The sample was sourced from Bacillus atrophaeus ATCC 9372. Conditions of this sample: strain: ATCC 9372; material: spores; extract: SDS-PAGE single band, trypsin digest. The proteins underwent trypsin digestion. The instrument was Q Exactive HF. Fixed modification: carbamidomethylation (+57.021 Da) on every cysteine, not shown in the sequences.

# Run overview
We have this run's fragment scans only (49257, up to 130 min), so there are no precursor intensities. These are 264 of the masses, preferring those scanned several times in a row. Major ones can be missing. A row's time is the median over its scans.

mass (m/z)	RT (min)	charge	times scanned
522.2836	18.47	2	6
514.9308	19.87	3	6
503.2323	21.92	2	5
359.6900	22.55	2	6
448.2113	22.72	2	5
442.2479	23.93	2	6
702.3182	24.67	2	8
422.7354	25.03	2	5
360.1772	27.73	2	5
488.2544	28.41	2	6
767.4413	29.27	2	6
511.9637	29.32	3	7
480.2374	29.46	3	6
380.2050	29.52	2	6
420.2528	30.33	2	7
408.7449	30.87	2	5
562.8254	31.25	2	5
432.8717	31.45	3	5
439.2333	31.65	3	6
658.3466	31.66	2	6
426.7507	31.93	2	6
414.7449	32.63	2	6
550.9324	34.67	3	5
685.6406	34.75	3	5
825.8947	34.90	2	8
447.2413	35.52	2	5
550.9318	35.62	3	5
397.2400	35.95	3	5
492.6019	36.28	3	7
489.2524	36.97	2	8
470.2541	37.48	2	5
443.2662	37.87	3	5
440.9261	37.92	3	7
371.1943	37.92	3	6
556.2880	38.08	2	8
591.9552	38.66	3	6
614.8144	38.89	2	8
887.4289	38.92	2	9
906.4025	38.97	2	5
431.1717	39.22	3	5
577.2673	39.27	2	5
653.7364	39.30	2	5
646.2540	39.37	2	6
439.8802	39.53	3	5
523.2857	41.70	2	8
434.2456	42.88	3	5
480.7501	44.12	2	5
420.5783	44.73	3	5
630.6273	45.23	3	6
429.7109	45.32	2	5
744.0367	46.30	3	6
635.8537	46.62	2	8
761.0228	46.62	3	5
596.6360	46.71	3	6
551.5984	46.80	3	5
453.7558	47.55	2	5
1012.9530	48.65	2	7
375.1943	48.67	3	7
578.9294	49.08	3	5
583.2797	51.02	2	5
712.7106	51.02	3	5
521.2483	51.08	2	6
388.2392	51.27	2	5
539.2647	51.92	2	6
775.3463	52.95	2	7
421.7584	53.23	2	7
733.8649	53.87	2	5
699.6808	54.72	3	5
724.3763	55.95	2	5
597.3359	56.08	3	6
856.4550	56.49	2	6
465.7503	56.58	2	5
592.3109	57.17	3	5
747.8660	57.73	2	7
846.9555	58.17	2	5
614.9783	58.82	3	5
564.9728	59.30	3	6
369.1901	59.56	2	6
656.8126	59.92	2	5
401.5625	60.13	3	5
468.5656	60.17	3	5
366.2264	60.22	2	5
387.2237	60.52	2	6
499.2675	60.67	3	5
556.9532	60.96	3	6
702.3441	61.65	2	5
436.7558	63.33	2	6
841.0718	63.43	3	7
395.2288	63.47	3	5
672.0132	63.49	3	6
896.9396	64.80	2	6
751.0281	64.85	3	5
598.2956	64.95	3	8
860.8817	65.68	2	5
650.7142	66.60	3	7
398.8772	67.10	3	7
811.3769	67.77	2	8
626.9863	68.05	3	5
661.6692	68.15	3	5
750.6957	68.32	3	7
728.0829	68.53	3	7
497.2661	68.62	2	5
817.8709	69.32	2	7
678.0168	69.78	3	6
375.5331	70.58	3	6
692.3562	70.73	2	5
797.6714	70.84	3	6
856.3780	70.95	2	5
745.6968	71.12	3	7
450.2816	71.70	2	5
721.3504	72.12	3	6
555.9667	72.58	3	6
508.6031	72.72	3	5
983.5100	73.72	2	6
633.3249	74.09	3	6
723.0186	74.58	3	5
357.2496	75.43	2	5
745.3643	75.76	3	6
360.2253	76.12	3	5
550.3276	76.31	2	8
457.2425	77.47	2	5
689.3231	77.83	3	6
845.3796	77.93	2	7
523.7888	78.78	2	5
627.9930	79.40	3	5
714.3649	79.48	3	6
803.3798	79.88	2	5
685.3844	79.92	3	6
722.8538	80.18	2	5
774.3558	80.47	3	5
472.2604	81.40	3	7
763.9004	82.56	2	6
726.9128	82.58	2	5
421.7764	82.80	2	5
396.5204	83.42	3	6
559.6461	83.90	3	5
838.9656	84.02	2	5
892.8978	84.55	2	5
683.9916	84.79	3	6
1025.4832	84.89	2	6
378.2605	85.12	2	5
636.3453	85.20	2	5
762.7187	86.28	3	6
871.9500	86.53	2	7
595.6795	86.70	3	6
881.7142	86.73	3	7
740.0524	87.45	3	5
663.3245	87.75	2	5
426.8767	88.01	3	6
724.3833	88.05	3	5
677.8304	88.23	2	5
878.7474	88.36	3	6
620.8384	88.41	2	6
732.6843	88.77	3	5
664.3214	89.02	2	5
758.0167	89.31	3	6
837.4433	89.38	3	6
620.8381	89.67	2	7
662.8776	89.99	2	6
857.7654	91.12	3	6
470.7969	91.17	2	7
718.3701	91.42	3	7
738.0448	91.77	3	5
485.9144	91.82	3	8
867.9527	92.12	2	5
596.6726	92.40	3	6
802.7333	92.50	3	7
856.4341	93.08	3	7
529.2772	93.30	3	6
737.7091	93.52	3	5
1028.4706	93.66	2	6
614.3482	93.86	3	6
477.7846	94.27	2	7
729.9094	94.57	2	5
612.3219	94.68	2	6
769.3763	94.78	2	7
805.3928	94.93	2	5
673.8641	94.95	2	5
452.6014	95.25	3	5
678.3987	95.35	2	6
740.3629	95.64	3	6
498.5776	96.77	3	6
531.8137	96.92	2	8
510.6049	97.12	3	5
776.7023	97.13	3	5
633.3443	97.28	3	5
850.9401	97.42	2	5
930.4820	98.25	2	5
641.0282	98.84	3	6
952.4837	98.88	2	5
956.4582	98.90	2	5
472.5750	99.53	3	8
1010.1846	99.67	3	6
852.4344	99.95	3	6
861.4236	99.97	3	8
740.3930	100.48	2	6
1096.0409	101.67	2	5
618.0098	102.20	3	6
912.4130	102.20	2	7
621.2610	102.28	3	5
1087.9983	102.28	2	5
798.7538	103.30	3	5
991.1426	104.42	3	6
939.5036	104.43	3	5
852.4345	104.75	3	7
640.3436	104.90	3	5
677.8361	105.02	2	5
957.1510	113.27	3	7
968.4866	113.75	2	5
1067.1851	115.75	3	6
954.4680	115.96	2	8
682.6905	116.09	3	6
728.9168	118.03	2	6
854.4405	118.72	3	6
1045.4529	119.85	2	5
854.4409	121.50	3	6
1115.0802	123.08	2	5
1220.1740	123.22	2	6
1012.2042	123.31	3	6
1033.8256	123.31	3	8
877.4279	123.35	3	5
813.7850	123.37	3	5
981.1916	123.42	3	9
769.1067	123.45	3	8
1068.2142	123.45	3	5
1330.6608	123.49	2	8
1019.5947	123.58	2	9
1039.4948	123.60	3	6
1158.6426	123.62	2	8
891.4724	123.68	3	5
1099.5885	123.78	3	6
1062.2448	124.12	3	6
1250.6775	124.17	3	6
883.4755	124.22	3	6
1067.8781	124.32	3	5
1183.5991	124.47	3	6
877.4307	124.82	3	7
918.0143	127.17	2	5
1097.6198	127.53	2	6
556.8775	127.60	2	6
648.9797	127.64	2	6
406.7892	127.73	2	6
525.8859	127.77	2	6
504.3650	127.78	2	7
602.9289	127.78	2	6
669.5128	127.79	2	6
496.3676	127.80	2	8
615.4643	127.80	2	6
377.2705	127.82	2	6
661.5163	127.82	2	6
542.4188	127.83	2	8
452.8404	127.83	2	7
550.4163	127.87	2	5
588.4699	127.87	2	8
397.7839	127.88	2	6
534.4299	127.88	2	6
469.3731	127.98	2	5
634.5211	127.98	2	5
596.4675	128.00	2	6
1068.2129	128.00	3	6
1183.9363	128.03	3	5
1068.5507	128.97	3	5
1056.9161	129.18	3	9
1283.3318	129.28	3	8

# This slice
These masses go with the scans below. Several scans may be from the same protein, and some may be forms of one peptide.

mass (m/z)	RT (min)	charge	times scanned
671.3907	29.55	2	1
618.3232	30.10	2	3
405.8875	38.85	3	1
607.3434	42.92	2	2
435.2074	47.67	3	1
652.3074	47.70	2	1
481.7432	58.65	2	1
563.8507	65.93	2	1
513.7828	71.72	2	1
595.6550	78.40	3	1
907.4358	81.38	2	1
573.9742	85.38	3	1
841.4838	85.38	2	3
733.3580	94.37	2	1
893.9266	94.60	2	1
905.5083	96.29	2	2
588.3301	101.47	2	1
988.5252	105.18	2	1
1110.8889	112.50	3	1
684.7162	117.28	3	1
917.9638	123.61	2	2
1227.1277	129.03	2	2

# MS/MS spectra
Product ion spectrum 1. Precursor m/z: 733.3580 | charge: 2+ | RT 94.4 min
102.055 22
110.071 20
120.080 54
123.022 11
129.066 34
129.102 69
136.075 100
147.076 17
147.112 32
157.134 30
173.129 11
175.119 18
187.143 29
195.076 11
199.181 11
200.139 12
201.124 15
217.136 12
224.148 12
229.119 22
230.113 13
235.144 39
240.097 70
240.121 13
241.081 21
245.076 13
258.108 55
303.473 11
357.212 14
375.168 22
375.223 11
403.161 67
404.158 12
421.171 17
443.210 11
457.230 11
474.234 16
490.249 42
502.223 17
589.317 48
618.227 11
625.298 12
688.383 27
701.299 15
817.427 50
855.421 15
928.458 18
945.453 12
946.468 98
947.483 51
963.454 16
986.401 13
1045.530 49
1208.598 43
Explained peaks:
147.11	y1
375.22	y3
490.25	y4
589.32	y5
688.38	y6
817.43	y7
946.47	y8
1045.53	y9
1208.60	y10
258.11	b2
421.17	b3
129.10	y1-H2O
357.21	y3-H2O
928.46	y8-H2O
240.10	b2-H2O
241.08	b2-NH3
403.16	b3-H2O
502.22	b4-H2O
102.06	a1
230.11	a2
201.12	internal VE-CO
229.12	internal VE
245.08	internal DE
443.21	internal EVVD
457.23	internal VEEV
136.08	imm Y
Candidates:
#1 EQYVEEVVDEVK | 99%
Protein: GTP pyrophosphokinase (BATR1942_11530, A0ABM5LZJ3)

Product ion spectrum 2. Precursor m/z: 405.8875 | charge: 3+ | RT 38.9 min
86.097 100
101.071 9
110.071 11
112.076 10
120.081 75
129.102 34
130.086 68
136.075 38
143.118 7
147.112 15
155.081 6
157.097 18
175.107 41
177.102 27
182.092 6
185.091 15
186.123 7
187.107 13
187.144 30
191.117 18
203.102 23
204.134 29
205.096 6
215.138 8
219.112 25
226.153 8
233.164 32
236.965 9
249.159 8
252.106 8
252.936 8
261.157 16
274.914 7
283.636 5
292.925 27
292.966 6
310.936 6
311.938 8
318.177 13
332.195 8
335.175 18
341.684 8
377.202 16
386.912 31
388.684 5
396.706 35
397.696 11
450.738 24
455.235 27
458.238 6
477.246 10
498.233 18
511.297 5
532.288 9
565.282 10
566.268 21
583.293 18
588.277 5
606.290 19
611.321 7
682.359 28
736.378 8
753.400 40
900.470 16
Explained peaks:
147.11	y1
204.13	y2
318.18	y3
455.24	y4
583.29	y5
682.36	y6
341.68	y6++
753.40	y7
377.20	y7++
900.47	y8
450.74	y8++
203.10	b2
129.10	y1-H2O
130.09	y1-NH3
186.12	y2-H2O
187.11	y2-NH3
566.27	y5-NH3
283.64	y5-NH3++
736.38	y7-NH3
185.09	b2-H2O
175.11	a2
187.14	internal TI-CO
191.12	internal FA-CO
215.14	internal TI
219.11	internal FA
233.16	internal IF-CO
252.11	internal HN
261.16	internal IF
332.20	internal IFA
86.10	imm L/I
101.07	imm Q
110.07	imm H
120.08	imm F
Candidates:
#1 TTIFAVQHNGK | 99%
Protein: ATP-dependent protease subunit HslV (hslV, A0ABM5LWG7)

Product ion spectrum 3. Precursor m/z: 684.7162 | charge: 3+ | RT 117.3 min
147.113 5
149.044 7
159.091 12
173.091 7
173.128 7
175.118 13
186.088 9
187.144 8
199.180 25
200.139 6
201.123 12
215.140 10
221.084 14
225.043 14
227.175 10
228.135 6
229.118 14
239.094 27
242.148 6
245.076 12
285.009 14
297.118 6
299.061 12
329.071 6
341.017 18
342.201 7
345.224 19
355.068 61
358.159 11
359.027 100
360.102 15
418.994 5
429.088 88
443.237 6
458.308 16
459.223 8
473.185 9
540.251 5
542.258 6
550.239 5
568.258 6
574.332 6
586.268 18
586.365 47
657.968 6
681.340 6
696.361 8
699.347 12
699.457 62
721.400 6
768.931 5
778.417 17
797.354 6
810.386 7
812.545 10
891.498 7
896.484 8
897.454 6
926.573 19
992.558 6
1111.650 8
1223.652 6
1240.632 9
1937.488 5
Explained peaks:
175.12	y1
345.22	y3
458.31	y4
586.37	y5
699.46	y6
812.55	y7
926.57	y8
1111.65	y10
227.18	b2
342.20	b3
586.27	b5
699.35	b6
1223.65	y11-NH3
568.26	b5-H2O
681.34	b6-H2O
199.18	a2
358.16	internal LDE
360.10	internal DED
473.19	internal LDED
Candidates:
#1 LLDEDIIEGQNLIQLGIR | 99%
Protein: Formimidoylglutamase (BATR1942_17730, A0ABM5M2T2)
Another precursor seems to contribute: DIFTIGFAIQSR (2+), giving b2 229.12, y5 574.33, y6 721.40, y7 778.42, y8 891.50

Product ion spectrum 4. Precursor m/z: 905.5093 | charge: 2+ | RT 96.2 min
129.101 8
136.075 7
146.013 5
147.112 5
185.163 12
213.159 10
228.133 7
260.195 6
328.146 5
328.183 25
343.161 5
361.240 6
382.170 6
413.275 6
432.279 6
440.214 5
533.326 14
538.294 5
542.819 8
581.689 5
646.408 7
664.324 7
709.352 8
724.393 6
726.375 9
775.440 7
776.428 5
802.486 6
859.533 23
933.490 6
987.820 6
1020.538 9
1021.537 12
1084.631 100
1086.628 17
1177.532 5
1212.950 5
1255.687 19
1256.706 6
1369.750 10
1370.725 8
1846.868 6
Explained peaks: none
Candidates: no peptide assigned

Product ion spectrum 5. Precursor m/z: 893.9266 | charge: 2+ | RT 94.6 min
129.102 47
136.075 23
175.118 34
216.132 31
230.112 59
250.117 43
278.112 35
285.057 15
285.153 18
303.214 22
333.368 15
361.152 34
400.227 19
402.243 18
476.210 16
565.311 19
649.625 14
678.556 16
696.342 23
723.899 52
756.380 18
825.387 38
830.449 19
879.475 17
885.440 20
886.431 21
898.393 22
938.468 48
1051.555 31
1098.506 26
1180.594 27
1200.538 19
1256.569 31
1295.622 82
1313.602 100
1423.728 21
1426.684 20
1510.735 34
Explained peaks:
175.12	y1
898.39	y7
1098.51	y9
1256.57	y11
1313.60	y12
1426.68	y13
230.11	b3
361.15	b4
1295.62	y12-H2O
136.08	imm Y
Candidates:
#1 TGAMIGGTSLTAMEQYR | 90%
Protein: DeoR family transcriptional regulator (BATR1942_04955, A0ABN3Z8P4)

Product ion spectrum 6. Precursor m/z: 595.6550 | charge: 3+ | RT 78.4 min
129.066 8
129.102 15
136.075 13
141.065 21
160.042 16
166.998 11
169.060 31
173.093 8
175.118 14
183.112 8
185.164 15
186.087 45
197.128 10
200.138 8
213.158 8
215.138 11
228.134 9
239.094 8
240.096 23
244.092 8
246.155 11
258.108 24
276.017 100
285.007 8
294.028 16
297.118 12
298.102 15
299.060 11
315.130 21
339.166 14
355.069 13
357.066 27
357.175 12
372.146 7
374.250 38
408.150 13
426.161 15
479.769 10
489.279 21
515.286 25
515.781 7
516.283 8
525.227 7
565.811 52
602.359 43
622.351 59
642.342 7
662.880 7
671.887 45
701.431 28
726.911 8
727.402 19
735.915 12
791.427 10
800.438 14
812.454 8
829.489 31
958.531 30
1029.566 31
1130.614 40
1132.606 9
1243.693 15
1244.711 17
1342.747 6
Explained peaks:
175.12	y1
246.16	y2
374.25	y3
489.28	y4
602.36	y5
701.43	y6
829.49	y7
958.53	y8
479.77	y8++
1029.57	y9
515.29	y9++
1130.61	y10
565.81	y10++
1243.69	y11
622.35	y11++
1342.75	y12
671.89	y12++
735.92	y13++
800.44	y14++
186.09	b2
315.13	b3
812.45	y7-NH3
662.88	y12-H2O++
726.91	y13-H2O++
727.40	y13-NH3++
791.43	y14-H2O++
169.06	b2-NH3
297.12	b3-H2O
298.10	b3-NH3
426.16	b4-NH3
525.23	b5-NH3
173.09	internal TA
185.16	internal VL-CO
197.13	internal LT-H2O
200.14	internal KA
213.16	internal VL
215.14	internal LT
228.13	internal QV
240.10	internal EQ-H2O
244.09	internal NE
258.11	internal EQ
339.17	internal EQV-H2O
357.18	internal EQV
Candidates:
#1 ANEQVLTAEQVIDKAR | 99%
Protein: GTP pyrophosphokinase (BATR1942_11530, A0ABM5LZJ3)

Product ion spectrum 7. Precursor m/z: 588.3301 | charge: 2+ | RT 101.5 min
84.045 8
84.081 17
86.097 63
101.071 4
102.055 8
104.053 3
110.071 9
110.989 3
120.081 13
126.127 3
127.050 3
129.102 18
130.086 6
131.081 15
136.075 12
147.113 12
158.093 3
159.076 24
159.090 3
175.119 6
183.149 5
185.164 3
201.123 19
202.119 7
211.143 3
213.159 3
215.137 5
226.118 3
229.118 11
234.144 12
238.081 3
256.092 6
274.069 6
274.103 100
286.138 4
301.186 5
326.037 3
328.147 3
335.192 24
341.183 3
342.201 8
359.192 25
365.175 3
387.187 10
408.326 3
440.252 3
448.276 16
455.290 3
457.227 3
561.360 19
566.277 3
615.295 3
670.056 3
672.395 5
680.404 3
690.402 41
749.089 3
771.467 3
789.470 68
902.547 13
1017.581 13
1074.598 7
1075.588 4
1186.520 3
Explained peaks:
147.11	y1
234.14	y2
335.19	y3
448.28	y4
561.36	y5
690.40	y6
789.47	y7
902.55	y8
1017.58	y9
1074.60	y10
159.08	b2
274.10	b3
387.19	b4
615.30	b6
129.10	y1-H2O
130.09	y1-NH3
672.40	y6-H2O
771.47	y7-H2O
256.09	b3-H2O
131.08	a2
359.19	a4
185.16	internal IV-CO
201.12	internal DI-CO
213.16	internal IV
215.14	internal LT
229.12	internal DI
286.14	internal GDI
342.20	internal IVE
457.23	internal DIVE
84.05	imm E-H2O
84.08	imm K-NH3
86.10	imm L/I
102.06	imm E
Candidates:
#1 TGDIVEILTSK | 99%
Protein: GTP pyrophosphokinase (BATR1942_11530, A0ABM5LZJ3)

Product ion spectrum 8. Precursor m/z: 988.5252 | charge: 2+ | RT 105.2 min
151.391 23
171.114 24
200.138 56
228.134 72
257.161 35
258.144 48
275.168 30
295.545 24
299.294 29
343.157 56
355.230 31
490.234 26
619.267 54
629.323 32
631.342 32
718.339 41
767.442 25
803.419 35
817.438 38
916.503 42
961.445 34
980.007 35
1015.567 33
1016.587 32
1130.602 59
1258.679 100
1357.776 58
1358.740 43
Explained peaks:
275.17	y2
631.34	y5
803.42	y7
916.50	y8
1015.57	y9
1130.60	y10
1258.68	y11
1357.78	y12
817.44	y14++
228.13	b2
343.16	b3
490.23	b4
619.27	b5
718.34	b6
961.45	b8
257.16	y2-H2O
258.14	y2-NH3
629.32	b11-NH3++
200.14	a2
980.01	precursor-NH3++
Candidates:
#1 NLDFEVKDVLTAENIQK | 99%
Protein: GTP pyrophosphokinase (BATR1942_11530, A0ABM5LZJ3)

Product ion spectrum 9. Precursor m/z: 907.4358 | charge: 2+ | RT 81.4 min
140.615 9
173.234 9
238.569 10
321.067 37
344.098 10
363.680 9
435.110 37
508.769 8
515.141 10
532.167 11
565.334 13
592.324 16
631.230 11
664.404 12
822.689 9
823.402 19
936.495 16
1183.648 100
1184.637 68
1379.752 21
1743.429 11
Explained peaks:
565.33	y5
664.40	y6
1183.65	y11
592.32	y11++
1379.75	y13
321.07	b2
435.11	b3
532.17	b4
631.23	b5
515.14	b4-NH3
Candidates:
#1 CCNPVPGDHIVGFITK | 90%
Protein: GTP pyrophosphokinase (BATR1942_11530, A0ABM5LZJ3)

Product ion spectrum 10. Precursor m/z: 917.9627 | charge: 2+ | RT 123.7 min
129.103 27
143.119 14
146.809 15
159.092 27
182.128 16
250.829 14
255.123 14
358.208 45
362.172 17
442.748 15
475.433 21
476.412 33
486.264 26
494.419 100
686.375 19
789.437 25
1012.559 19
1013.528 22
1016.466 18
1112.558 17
Explained peaks: none
Candidates: unassigned

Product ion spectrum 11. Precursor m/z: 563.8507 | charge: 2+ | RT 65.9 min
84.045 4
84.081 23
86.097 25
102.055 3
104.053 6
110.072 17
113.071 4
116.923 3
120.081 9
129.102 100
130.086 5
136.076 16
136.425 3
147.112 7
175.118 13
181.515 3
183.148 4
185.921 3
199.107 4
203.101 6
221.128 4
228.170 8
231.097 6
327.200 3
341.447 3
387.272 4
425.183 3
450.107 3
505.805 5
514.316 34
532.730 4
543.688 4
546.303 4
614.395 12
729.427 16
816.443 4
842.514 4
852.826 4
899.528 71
Explained peaks:
175.12	y1
387.27	y3
614.40	y5
729.43	y6
842.51	y7
899.53	y8
514.32	y9++
228.17	b2
505.81	y9-NH3++
84.08	imm K-NH3
86.10	imm L/I
Candidates:
#1 VKGIDNLLVR | 99%
Protein: GTP pyrophosphokinase (BATR1942_11530, A0ABM5LZJ3)

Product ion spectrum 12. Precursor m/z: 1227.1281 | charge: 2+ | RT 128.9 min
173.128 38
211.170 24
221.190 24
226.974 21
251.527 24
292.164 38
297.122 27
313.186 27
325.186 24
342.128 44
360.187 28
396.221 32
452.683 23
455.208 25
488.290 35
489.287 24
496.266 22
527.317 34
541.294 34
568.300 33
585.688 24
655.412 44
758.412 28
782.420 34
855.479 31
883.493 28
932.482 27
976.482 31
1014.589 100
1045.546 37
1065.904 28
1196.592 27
Explained peaks: none
Candidates: none found

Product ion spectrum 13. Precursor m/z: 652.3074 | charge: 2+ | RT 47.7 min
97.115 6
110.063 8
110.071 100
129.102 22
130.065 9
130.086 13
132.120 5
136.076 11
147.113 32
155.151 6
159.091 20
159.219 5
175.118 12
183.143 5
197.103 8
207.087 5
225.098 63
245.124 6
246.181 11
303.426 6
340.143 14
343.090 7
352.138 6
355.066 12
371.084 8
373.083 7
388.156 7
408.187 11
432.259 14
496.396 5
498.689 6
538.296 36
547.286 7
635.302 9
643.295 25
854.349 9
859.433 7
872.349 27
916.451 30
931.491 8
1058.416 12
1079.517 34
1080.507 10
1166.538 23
Explained peaks:
147.11	y1
246.18	y2
432.26	y3
547.29	y4
859.43	y7
916.45	y8
1079.52	y9
1166.54	y10
225.10	b2
388.16	b3
872.35	b8
1058.42	b9
129.10	y1-H2O
130.09	y1-NH3
207.09	b2-H2O
854.35	b8-H2O
197.10	a2
643.30	precursor-H2O++
110.07	imm H
136.08	imm Y
159.09	imm W
Candidates:
#1 HSYGPSQDWVK | 99%
Protein: GTP pyrophosphokinase (BATR1942_11530, A0ABM5LZJ3)

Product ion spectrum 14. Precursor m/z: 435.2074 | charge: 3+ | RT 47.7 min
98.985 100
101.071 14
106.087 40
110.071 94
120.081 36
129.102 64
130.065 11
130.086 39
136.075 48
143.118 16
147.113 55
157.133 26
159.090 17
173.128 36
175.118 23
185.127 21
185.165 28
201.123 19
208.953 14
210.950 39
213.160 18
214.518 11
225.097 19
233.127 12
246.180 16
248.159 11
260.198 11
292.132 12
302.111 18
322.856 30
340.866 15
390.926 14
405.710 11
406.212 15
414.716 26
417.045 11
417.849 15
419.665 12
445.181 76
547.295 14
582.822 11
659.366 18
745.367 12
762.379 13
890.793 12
Same neutral mass as scan 13, at another charge and at about the same time. The peaks in common include that scan's b2, y1, y2 and y4.
Explained peaks:
147.11	y1
246.18	y2
547.30	y4
762.38	y6
225.10	b2
445.18	b4
129.10	y1-H2O
130.09	y1-NH3
101.07	imm Q
110.07	imm H
136.08	imm Y
159.09	imm W
Candidates:
#1 HSYGPSQDWVK | 99%
Protein: GTP pyrophosphokinase (BATR1942_11530, A0ABM5LZJ3)

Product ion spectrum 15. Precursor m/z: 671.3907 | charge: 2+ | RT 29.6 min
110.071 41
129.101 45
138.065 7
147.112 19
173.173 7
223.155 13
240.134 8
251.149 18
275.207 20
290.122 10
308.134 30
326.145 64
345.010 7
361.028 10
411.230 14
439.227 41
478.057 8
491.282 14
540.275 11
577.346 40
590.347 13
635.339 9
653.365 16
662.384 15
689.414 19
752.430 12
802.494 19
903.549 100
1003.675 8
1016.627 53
Explained peaks:
147.11	y1
275.21	y2
491.28	y4
590.35	y5
689.41	y6
802.49	y7
903.55	y8
1016.63	y9
577.35	y10++
326.15	b3
439.23	b4
540.28	b5
653.37	b6
752.43	b7
129.10	y1-H2O
308.13	b3-H2O
635.34	b6-H2O
662.38	precursor-H2O++
223.16	internal HI-CO
251.15	internal HI
110.07	imm H
Candidates:
#1 TSHITIVVSEKK | 99%
Protein: Large ribosomal subunit protein uL22 (rplV, A0ABM5M3M4)

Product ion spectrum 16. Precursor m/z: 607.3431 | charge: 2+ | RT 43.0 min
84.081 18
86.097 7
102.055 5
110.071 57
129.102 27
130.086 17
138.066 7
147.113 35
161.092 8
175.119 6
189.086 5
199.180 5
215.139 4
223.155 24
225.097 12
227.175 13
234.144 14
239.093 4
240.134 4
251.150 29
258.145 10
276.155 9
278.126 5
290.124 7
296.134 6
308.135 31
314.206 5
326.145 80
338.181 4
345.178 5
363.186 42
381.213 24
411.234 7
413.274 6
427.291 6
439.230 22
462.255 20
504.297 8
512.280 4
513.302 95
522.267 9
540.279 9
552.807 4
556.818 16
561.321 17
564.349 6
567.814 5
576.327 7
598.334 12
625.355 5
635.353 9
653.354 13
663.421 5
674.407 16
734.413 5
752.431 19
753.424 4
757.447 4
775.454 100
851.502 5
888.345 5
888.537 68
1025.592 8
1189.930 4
Against scan 15, this peptide measures about 128.10 Da lighter. Shared peaks include that scan's b3, b4, b5, b6, b7 and y1. Shifted by that mass: that scan's y4 to 363.19 (y3 here), y5 to 462.26 (y4 here), y6 to 561.32 (y5 here), y7 to 674.41 (y6 here), y8 to 775.45 (y7 here).
Explained peaks:
147.11	y1
276.16	y2
363.19	y3
462.26	y4
561.32	y5
674.41	y6
775.45	y7
888.54	y8
1025.59	y9
513.30	y9++
556.82	y10++
189.09	b2
326.15	b3
439.23	b4
540.28	b5
653.35	b6
752.43	b7
851.50	b8
129.10	y1-H2O
130.09	y1-NH3
258.15	y2-H2O
345.18	y3-H2O
757.45	y7-H2O
504.30	y9-H2O++
308.14	b3-H2O
522.27	b5-H2O
635.35	b6-H2O
734.41	b7-H2O
161.09	a2
411.23	a4
512.28	a5
598.33	precursor-H2O++
215.14	internal IT
223.16	internal HI-CO
225.10	internal SH
251.15	internal HI
314.21	internal TIV
338.18	internal SHI
413.27	internal TIVV
427.29	internal ITIV
84.08	imm K-NH3
86.10	imm L/I
102.06	imm E
110.07	imm H
Candidates:
#1 TSHITIVVSEK | 99%
Protein: Large ribosomal subunit protein uL22 (rplV, A0ABM5M3M4)

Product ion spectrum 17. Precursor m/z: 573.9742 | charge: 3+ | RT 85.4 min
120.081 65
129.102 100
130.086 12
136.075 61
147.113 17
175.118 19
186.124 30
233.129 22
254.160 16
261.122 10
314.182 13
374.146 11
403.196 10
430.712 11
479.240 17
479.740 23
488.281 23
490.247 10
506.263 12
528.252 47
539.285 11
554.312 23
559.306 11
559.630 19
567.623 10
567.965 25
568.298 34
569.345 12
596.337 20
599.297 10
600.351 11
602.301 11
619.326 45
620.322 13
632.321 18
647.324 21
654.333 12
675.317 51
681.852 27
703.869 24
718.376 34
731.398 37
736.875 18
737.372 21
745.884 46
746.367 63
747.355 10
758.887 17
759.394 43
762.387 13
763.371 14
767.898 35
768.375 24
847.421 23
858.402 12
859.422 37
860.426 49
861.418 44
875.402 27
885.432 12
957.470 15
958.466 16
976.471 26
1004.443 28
Explained peaks: none
Candidates: none found

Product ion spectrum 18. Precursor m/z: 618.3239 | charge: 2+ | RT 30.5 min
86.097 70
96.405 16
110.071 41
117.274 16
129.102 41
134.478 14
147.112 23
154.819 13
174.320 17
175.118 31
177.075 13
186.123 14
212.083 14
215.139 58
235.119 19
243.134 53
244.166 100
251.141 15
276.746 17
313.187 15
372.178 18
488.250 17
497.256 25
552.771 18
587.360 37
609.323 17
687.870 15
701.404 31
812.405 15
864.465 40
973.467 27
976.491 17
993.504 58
Explained peaks:
175.12	y1
587.36	y5
701.40	y6
864.47	y7
993.50	y8
497.26	y8++
243.13	b2
372.18	b3
976.49	y8-NH3
488.25	y8-H2O++
552.77	y9-H2O++
215.14	a2
86.10	imm L/I
Candidates:
#1 LEEYNGNLKR | 99%
Protein: ATP-dependent protease subunit HslV (hslV, A0ABM5LWG7)

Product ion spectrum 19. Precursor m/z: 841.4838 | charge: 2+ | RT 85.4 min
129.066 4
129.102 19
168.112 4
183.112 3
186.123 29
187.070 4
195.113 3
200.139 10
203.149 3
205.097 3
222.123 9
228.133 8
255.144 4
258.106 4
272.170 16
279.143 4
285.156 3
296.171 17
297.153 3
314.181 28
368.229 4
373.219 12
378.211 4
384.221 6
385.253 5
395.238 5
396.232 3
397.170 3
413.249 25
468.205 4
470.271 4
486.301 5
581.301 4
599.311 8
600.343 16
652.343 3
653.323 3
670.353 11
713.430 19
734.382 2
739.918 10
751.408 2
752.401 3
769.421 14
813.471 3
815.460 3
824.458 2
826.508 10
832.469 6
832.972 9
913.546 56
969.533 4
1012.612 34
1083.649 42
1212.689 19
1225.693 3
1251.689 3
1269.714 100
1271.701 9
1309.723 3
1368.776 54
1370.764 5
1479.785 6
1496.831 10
Explained peaks:
272.17	y2
373.22	y3
486.30	y4
600.34	y5
713.43	y6
826.51	y7
913.55	y8
1012.61	y9
1083.65	y10
1212.69	y11
1269.71	y12
1368.78	y13
1496.83	y14
186.12	b2
314.18	b3
413.25	b4
470.27	b5
599.31	b6
670.35	b7
769.42	b8
969.53	b10
255.14	y2-NH3
1251.69	y12-H2O
739.92	y14-H2O++
168.11	b2-H2O
296.17	b3-H2O
297.15	b3-NH3
395.24	b4-H2O
581.30	b6-H2O
652.34	b7-H2O
653.32	b7-NH3
751.41	b8-H2O
752.40	b8-NH3
385.25	a4
832.47	precursor-H2O++
832.97	precursor-NH3++
187.07	internal GE
200.14	internal QV-CO
228.13	internal QV
258.11	internal GEA
285.16	internal QVG
Candidates:
#1 GKQVGEAVSILNLTPR | 99%
Protein: Large ribosomal subunit protein uL22 (rplV, A0ABM5M3M4)

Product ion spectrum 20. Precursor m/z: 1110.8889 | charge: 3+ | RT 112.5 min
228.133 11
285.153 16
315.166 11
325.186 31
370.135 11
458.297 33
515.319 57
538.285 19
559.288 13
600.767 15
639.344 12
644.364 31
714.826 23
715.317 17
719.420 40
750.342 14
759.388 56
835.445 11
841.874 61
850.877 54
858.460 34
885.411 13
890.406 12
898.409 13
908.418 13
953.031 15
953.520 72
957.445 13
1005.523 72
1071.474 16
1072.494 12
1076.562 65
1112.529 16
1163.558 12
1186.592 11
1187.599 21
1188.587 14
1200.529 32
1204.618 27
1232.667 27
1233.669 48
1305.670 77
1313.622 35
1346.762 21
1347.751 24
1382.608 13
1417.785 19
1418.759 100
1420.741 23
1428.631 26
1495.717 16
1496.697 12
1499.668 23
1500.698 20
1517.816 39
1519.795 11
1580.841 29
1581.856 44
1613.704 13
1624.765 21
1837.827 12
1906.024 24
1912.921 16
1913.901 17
Explained peaks:
458.30	y4
515.32	y5
644.36	y6
759.39	y7
858.46	y8
1005.52	y9
1076.56	y10
1204.62	y11
1305.67	y12
1418.76	y13
1517.82	y14
908.42	b9
1071.47	b10
1200.53	b11
600.77	b11++
1313.62	b12
1428.63	b13
714.83	b13++
1499.67	b14
750.34	b14++
1613.70	b15
850.88	b16++
1912.92	b18
1163.56	b22++
1186.59	y11-H2O
1187.60	y11-NH3
325.19	b4-H2O
890.41	b9-H2O
841.87	b16-H2O++
898.41	b17-H2O++
Candidates:
#1 SAIANAEHNYELDANSLVITQAFVDEGPTLK | 99%
Protein: Large ribosomal subunit protein uL22 (rplV, A0ABM5M3M4)
Another precursor seems to contribute: TNVPNIYAIGDIIDGPPLAHK (2+), giving b3 315.17, b6 639.34, y7 719.42, y12 1232.67

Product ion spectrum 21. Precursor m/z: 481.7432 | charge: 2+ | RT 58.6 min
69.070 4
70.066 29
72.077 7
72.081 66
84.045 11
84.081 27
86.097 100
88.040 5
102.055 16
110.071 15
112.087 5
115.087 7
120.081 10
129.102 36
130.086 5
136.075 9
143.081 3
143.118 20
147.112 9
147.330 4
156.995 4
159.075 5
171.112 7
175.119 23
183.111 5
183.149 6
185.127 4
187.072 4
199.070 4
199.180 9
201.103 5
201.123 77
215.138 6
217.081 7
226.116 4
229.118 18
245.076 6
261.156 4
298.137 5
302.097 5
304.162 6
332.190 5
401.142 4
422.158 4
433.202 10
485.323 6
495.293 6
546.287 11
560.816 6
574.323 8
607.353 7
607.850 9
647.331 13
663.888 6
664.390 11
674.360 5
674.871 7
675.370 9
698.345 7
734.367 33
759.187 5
Explained peaks:
175.12	y1
304.16	y2
433.20	y3
546.29	y4
647.33	y5
734.37	y6
229.12	b2
298.14	b3-H2O
88.04	a1
201.12	a2
84.05	imm E-H2O
86.10	imm L/I
102.06	imm E
112.09	imm R-NH3
Candidates:
#1 DLSTLEER | 99%
Protein: DeoR family transcriptional regulator (BATR1942_04955, A0ABN3Z8P4)

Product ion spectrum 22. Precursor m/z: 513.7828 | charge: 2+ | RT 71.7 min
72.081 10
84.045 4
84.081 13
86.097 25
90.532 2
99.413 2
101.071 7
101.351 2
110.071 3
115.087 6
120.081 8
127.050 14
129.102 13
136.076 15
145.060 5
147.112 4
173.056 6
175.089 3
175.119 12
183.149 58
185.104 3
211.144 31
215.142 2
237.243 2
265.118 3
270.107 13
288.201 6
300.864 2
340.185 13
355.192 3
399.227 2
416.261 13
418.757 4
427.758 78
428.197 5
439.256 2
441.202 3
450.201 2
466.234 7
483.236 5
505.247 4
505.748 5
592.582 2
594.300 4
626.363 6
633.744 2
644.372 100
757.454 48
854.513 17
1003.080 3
Explained peaks:
175.12	y1
288.20	y2
416.26	y3
644.37	y5
757.45	y6
854.51	y7
427.76	y7++
173.06	b2
270.11	b3
626.36	y5-H2O
418.76	y7-H2O++
145.06	a2
183.15	internal PL-CO
211.14	internal PL
340.19	internal PLE
439.26	internal PLEV
72.08	imm V
84.05	imm E-H2O
86.10	imm L/I
101.07	imm Q
Candidates:
#1 GDPLEVQIR | 99%
Protein: GTP pyrophosphokinase (BATR1942_11530, A0ABM5LZJ3)

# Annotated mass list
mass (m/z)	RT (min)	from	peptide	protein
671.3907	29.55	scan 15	TSHITIVVSEKK	rplV
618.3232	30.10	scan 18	LEEYNGNLKR	hslV
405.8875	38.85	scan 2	TTIFAVQHNGK	hslV
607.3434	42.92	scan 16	TSHITIVVSEK	rplV
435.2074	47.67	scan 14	HSYGPSQDWVK	GTP pyrophosphokinase (A0ABM5LZJ3)
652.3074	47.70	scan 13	HSYGPSQDWVK	GTP pyrophosphokinase (A0ABM5LZJ3)
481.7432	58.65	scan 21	DLSTLEER	DeoR family transcriptional regulator (A0ABN3Z8P4)
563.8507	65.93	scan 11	VKGIDNLLVR	GTP pyrophosphokinase (A0ABM5LZJ3)
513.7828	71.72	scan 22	GDPLEVQIR	GTP pyrophosphokinase (A0ABM5LZJ3)
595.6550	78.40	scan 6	ANEQVLTAEQVIDKAR	GTP pyrophosphokinase (A0ABM5LZJ3)
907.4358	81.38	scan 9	CCNPVPGDHIVGFITK	GTP pyrophosphokinase (A0ABM5LZJ3)
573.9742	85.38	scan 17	unlabelled	-
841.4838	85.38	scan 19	GKQVGEAVSILNLTPR	rplV
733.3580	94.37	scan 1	EQYVEEVVDEVK	GTP pyrophosphokinase (A0ABM5LZJ3)
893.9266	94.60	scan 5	TGAMIGGTSLTAMEQYR	DeoR family transcriptional regulator (A0ABN3Z8P4)
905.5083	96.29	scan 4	unlabelled	-
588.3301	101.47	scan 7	TGDIVEILTSK	GTP pyrophosphokinase (A0ABM5LZJ3)
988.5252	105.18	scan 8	NLDFEVKDVLTAENIQK	GTP pyrophosphokinase (A0ABM5LZJ3)
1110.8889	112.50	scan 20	SAIANAEHNYELDANSLVITQAFVDEGPTLK	rplV
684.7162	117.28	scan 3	LLDEDIIEGQNLIQLGIR	Formimidoylglutamase (A0ABM5M2T2)
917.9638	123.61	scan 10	unlabelled	-
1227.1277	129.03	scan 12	unlabelled	-

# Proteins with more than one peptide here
- Scans 1, 6, 7, 8, 9, 11, 13, 14 and 22: 8 peptides of GTP pyrophosphokinase (BATR1942_11530, A0ABM5LZJ3). These scans cover residues 2-17, 215-226, 320-328, 445-466, 503-519, 589-598 and 602-617 of its 734 residues.
- Scans 2 and 18: 2 peptides of ATP-dependent protease subunit HslV (hslV, A0ABM5LWG7). These scans cover residues 7-17 and 71-80 of its 181 residues.
- Scans 5 and 21: 2 peptides of DeoR family transcriptional regulator (BATR1942_04955, A0ABN3Z8P4). These scans cover residues 39-46 and 148-164 of its 251 residues.
- Scans 15, 16, 19 and 20: 4 peptides of Large ribosomal subunit protein uL22 (rplV, A0ABM5M3M4). These scans cover residues 26-41, 53-83 and 100-111 of its 113 residues.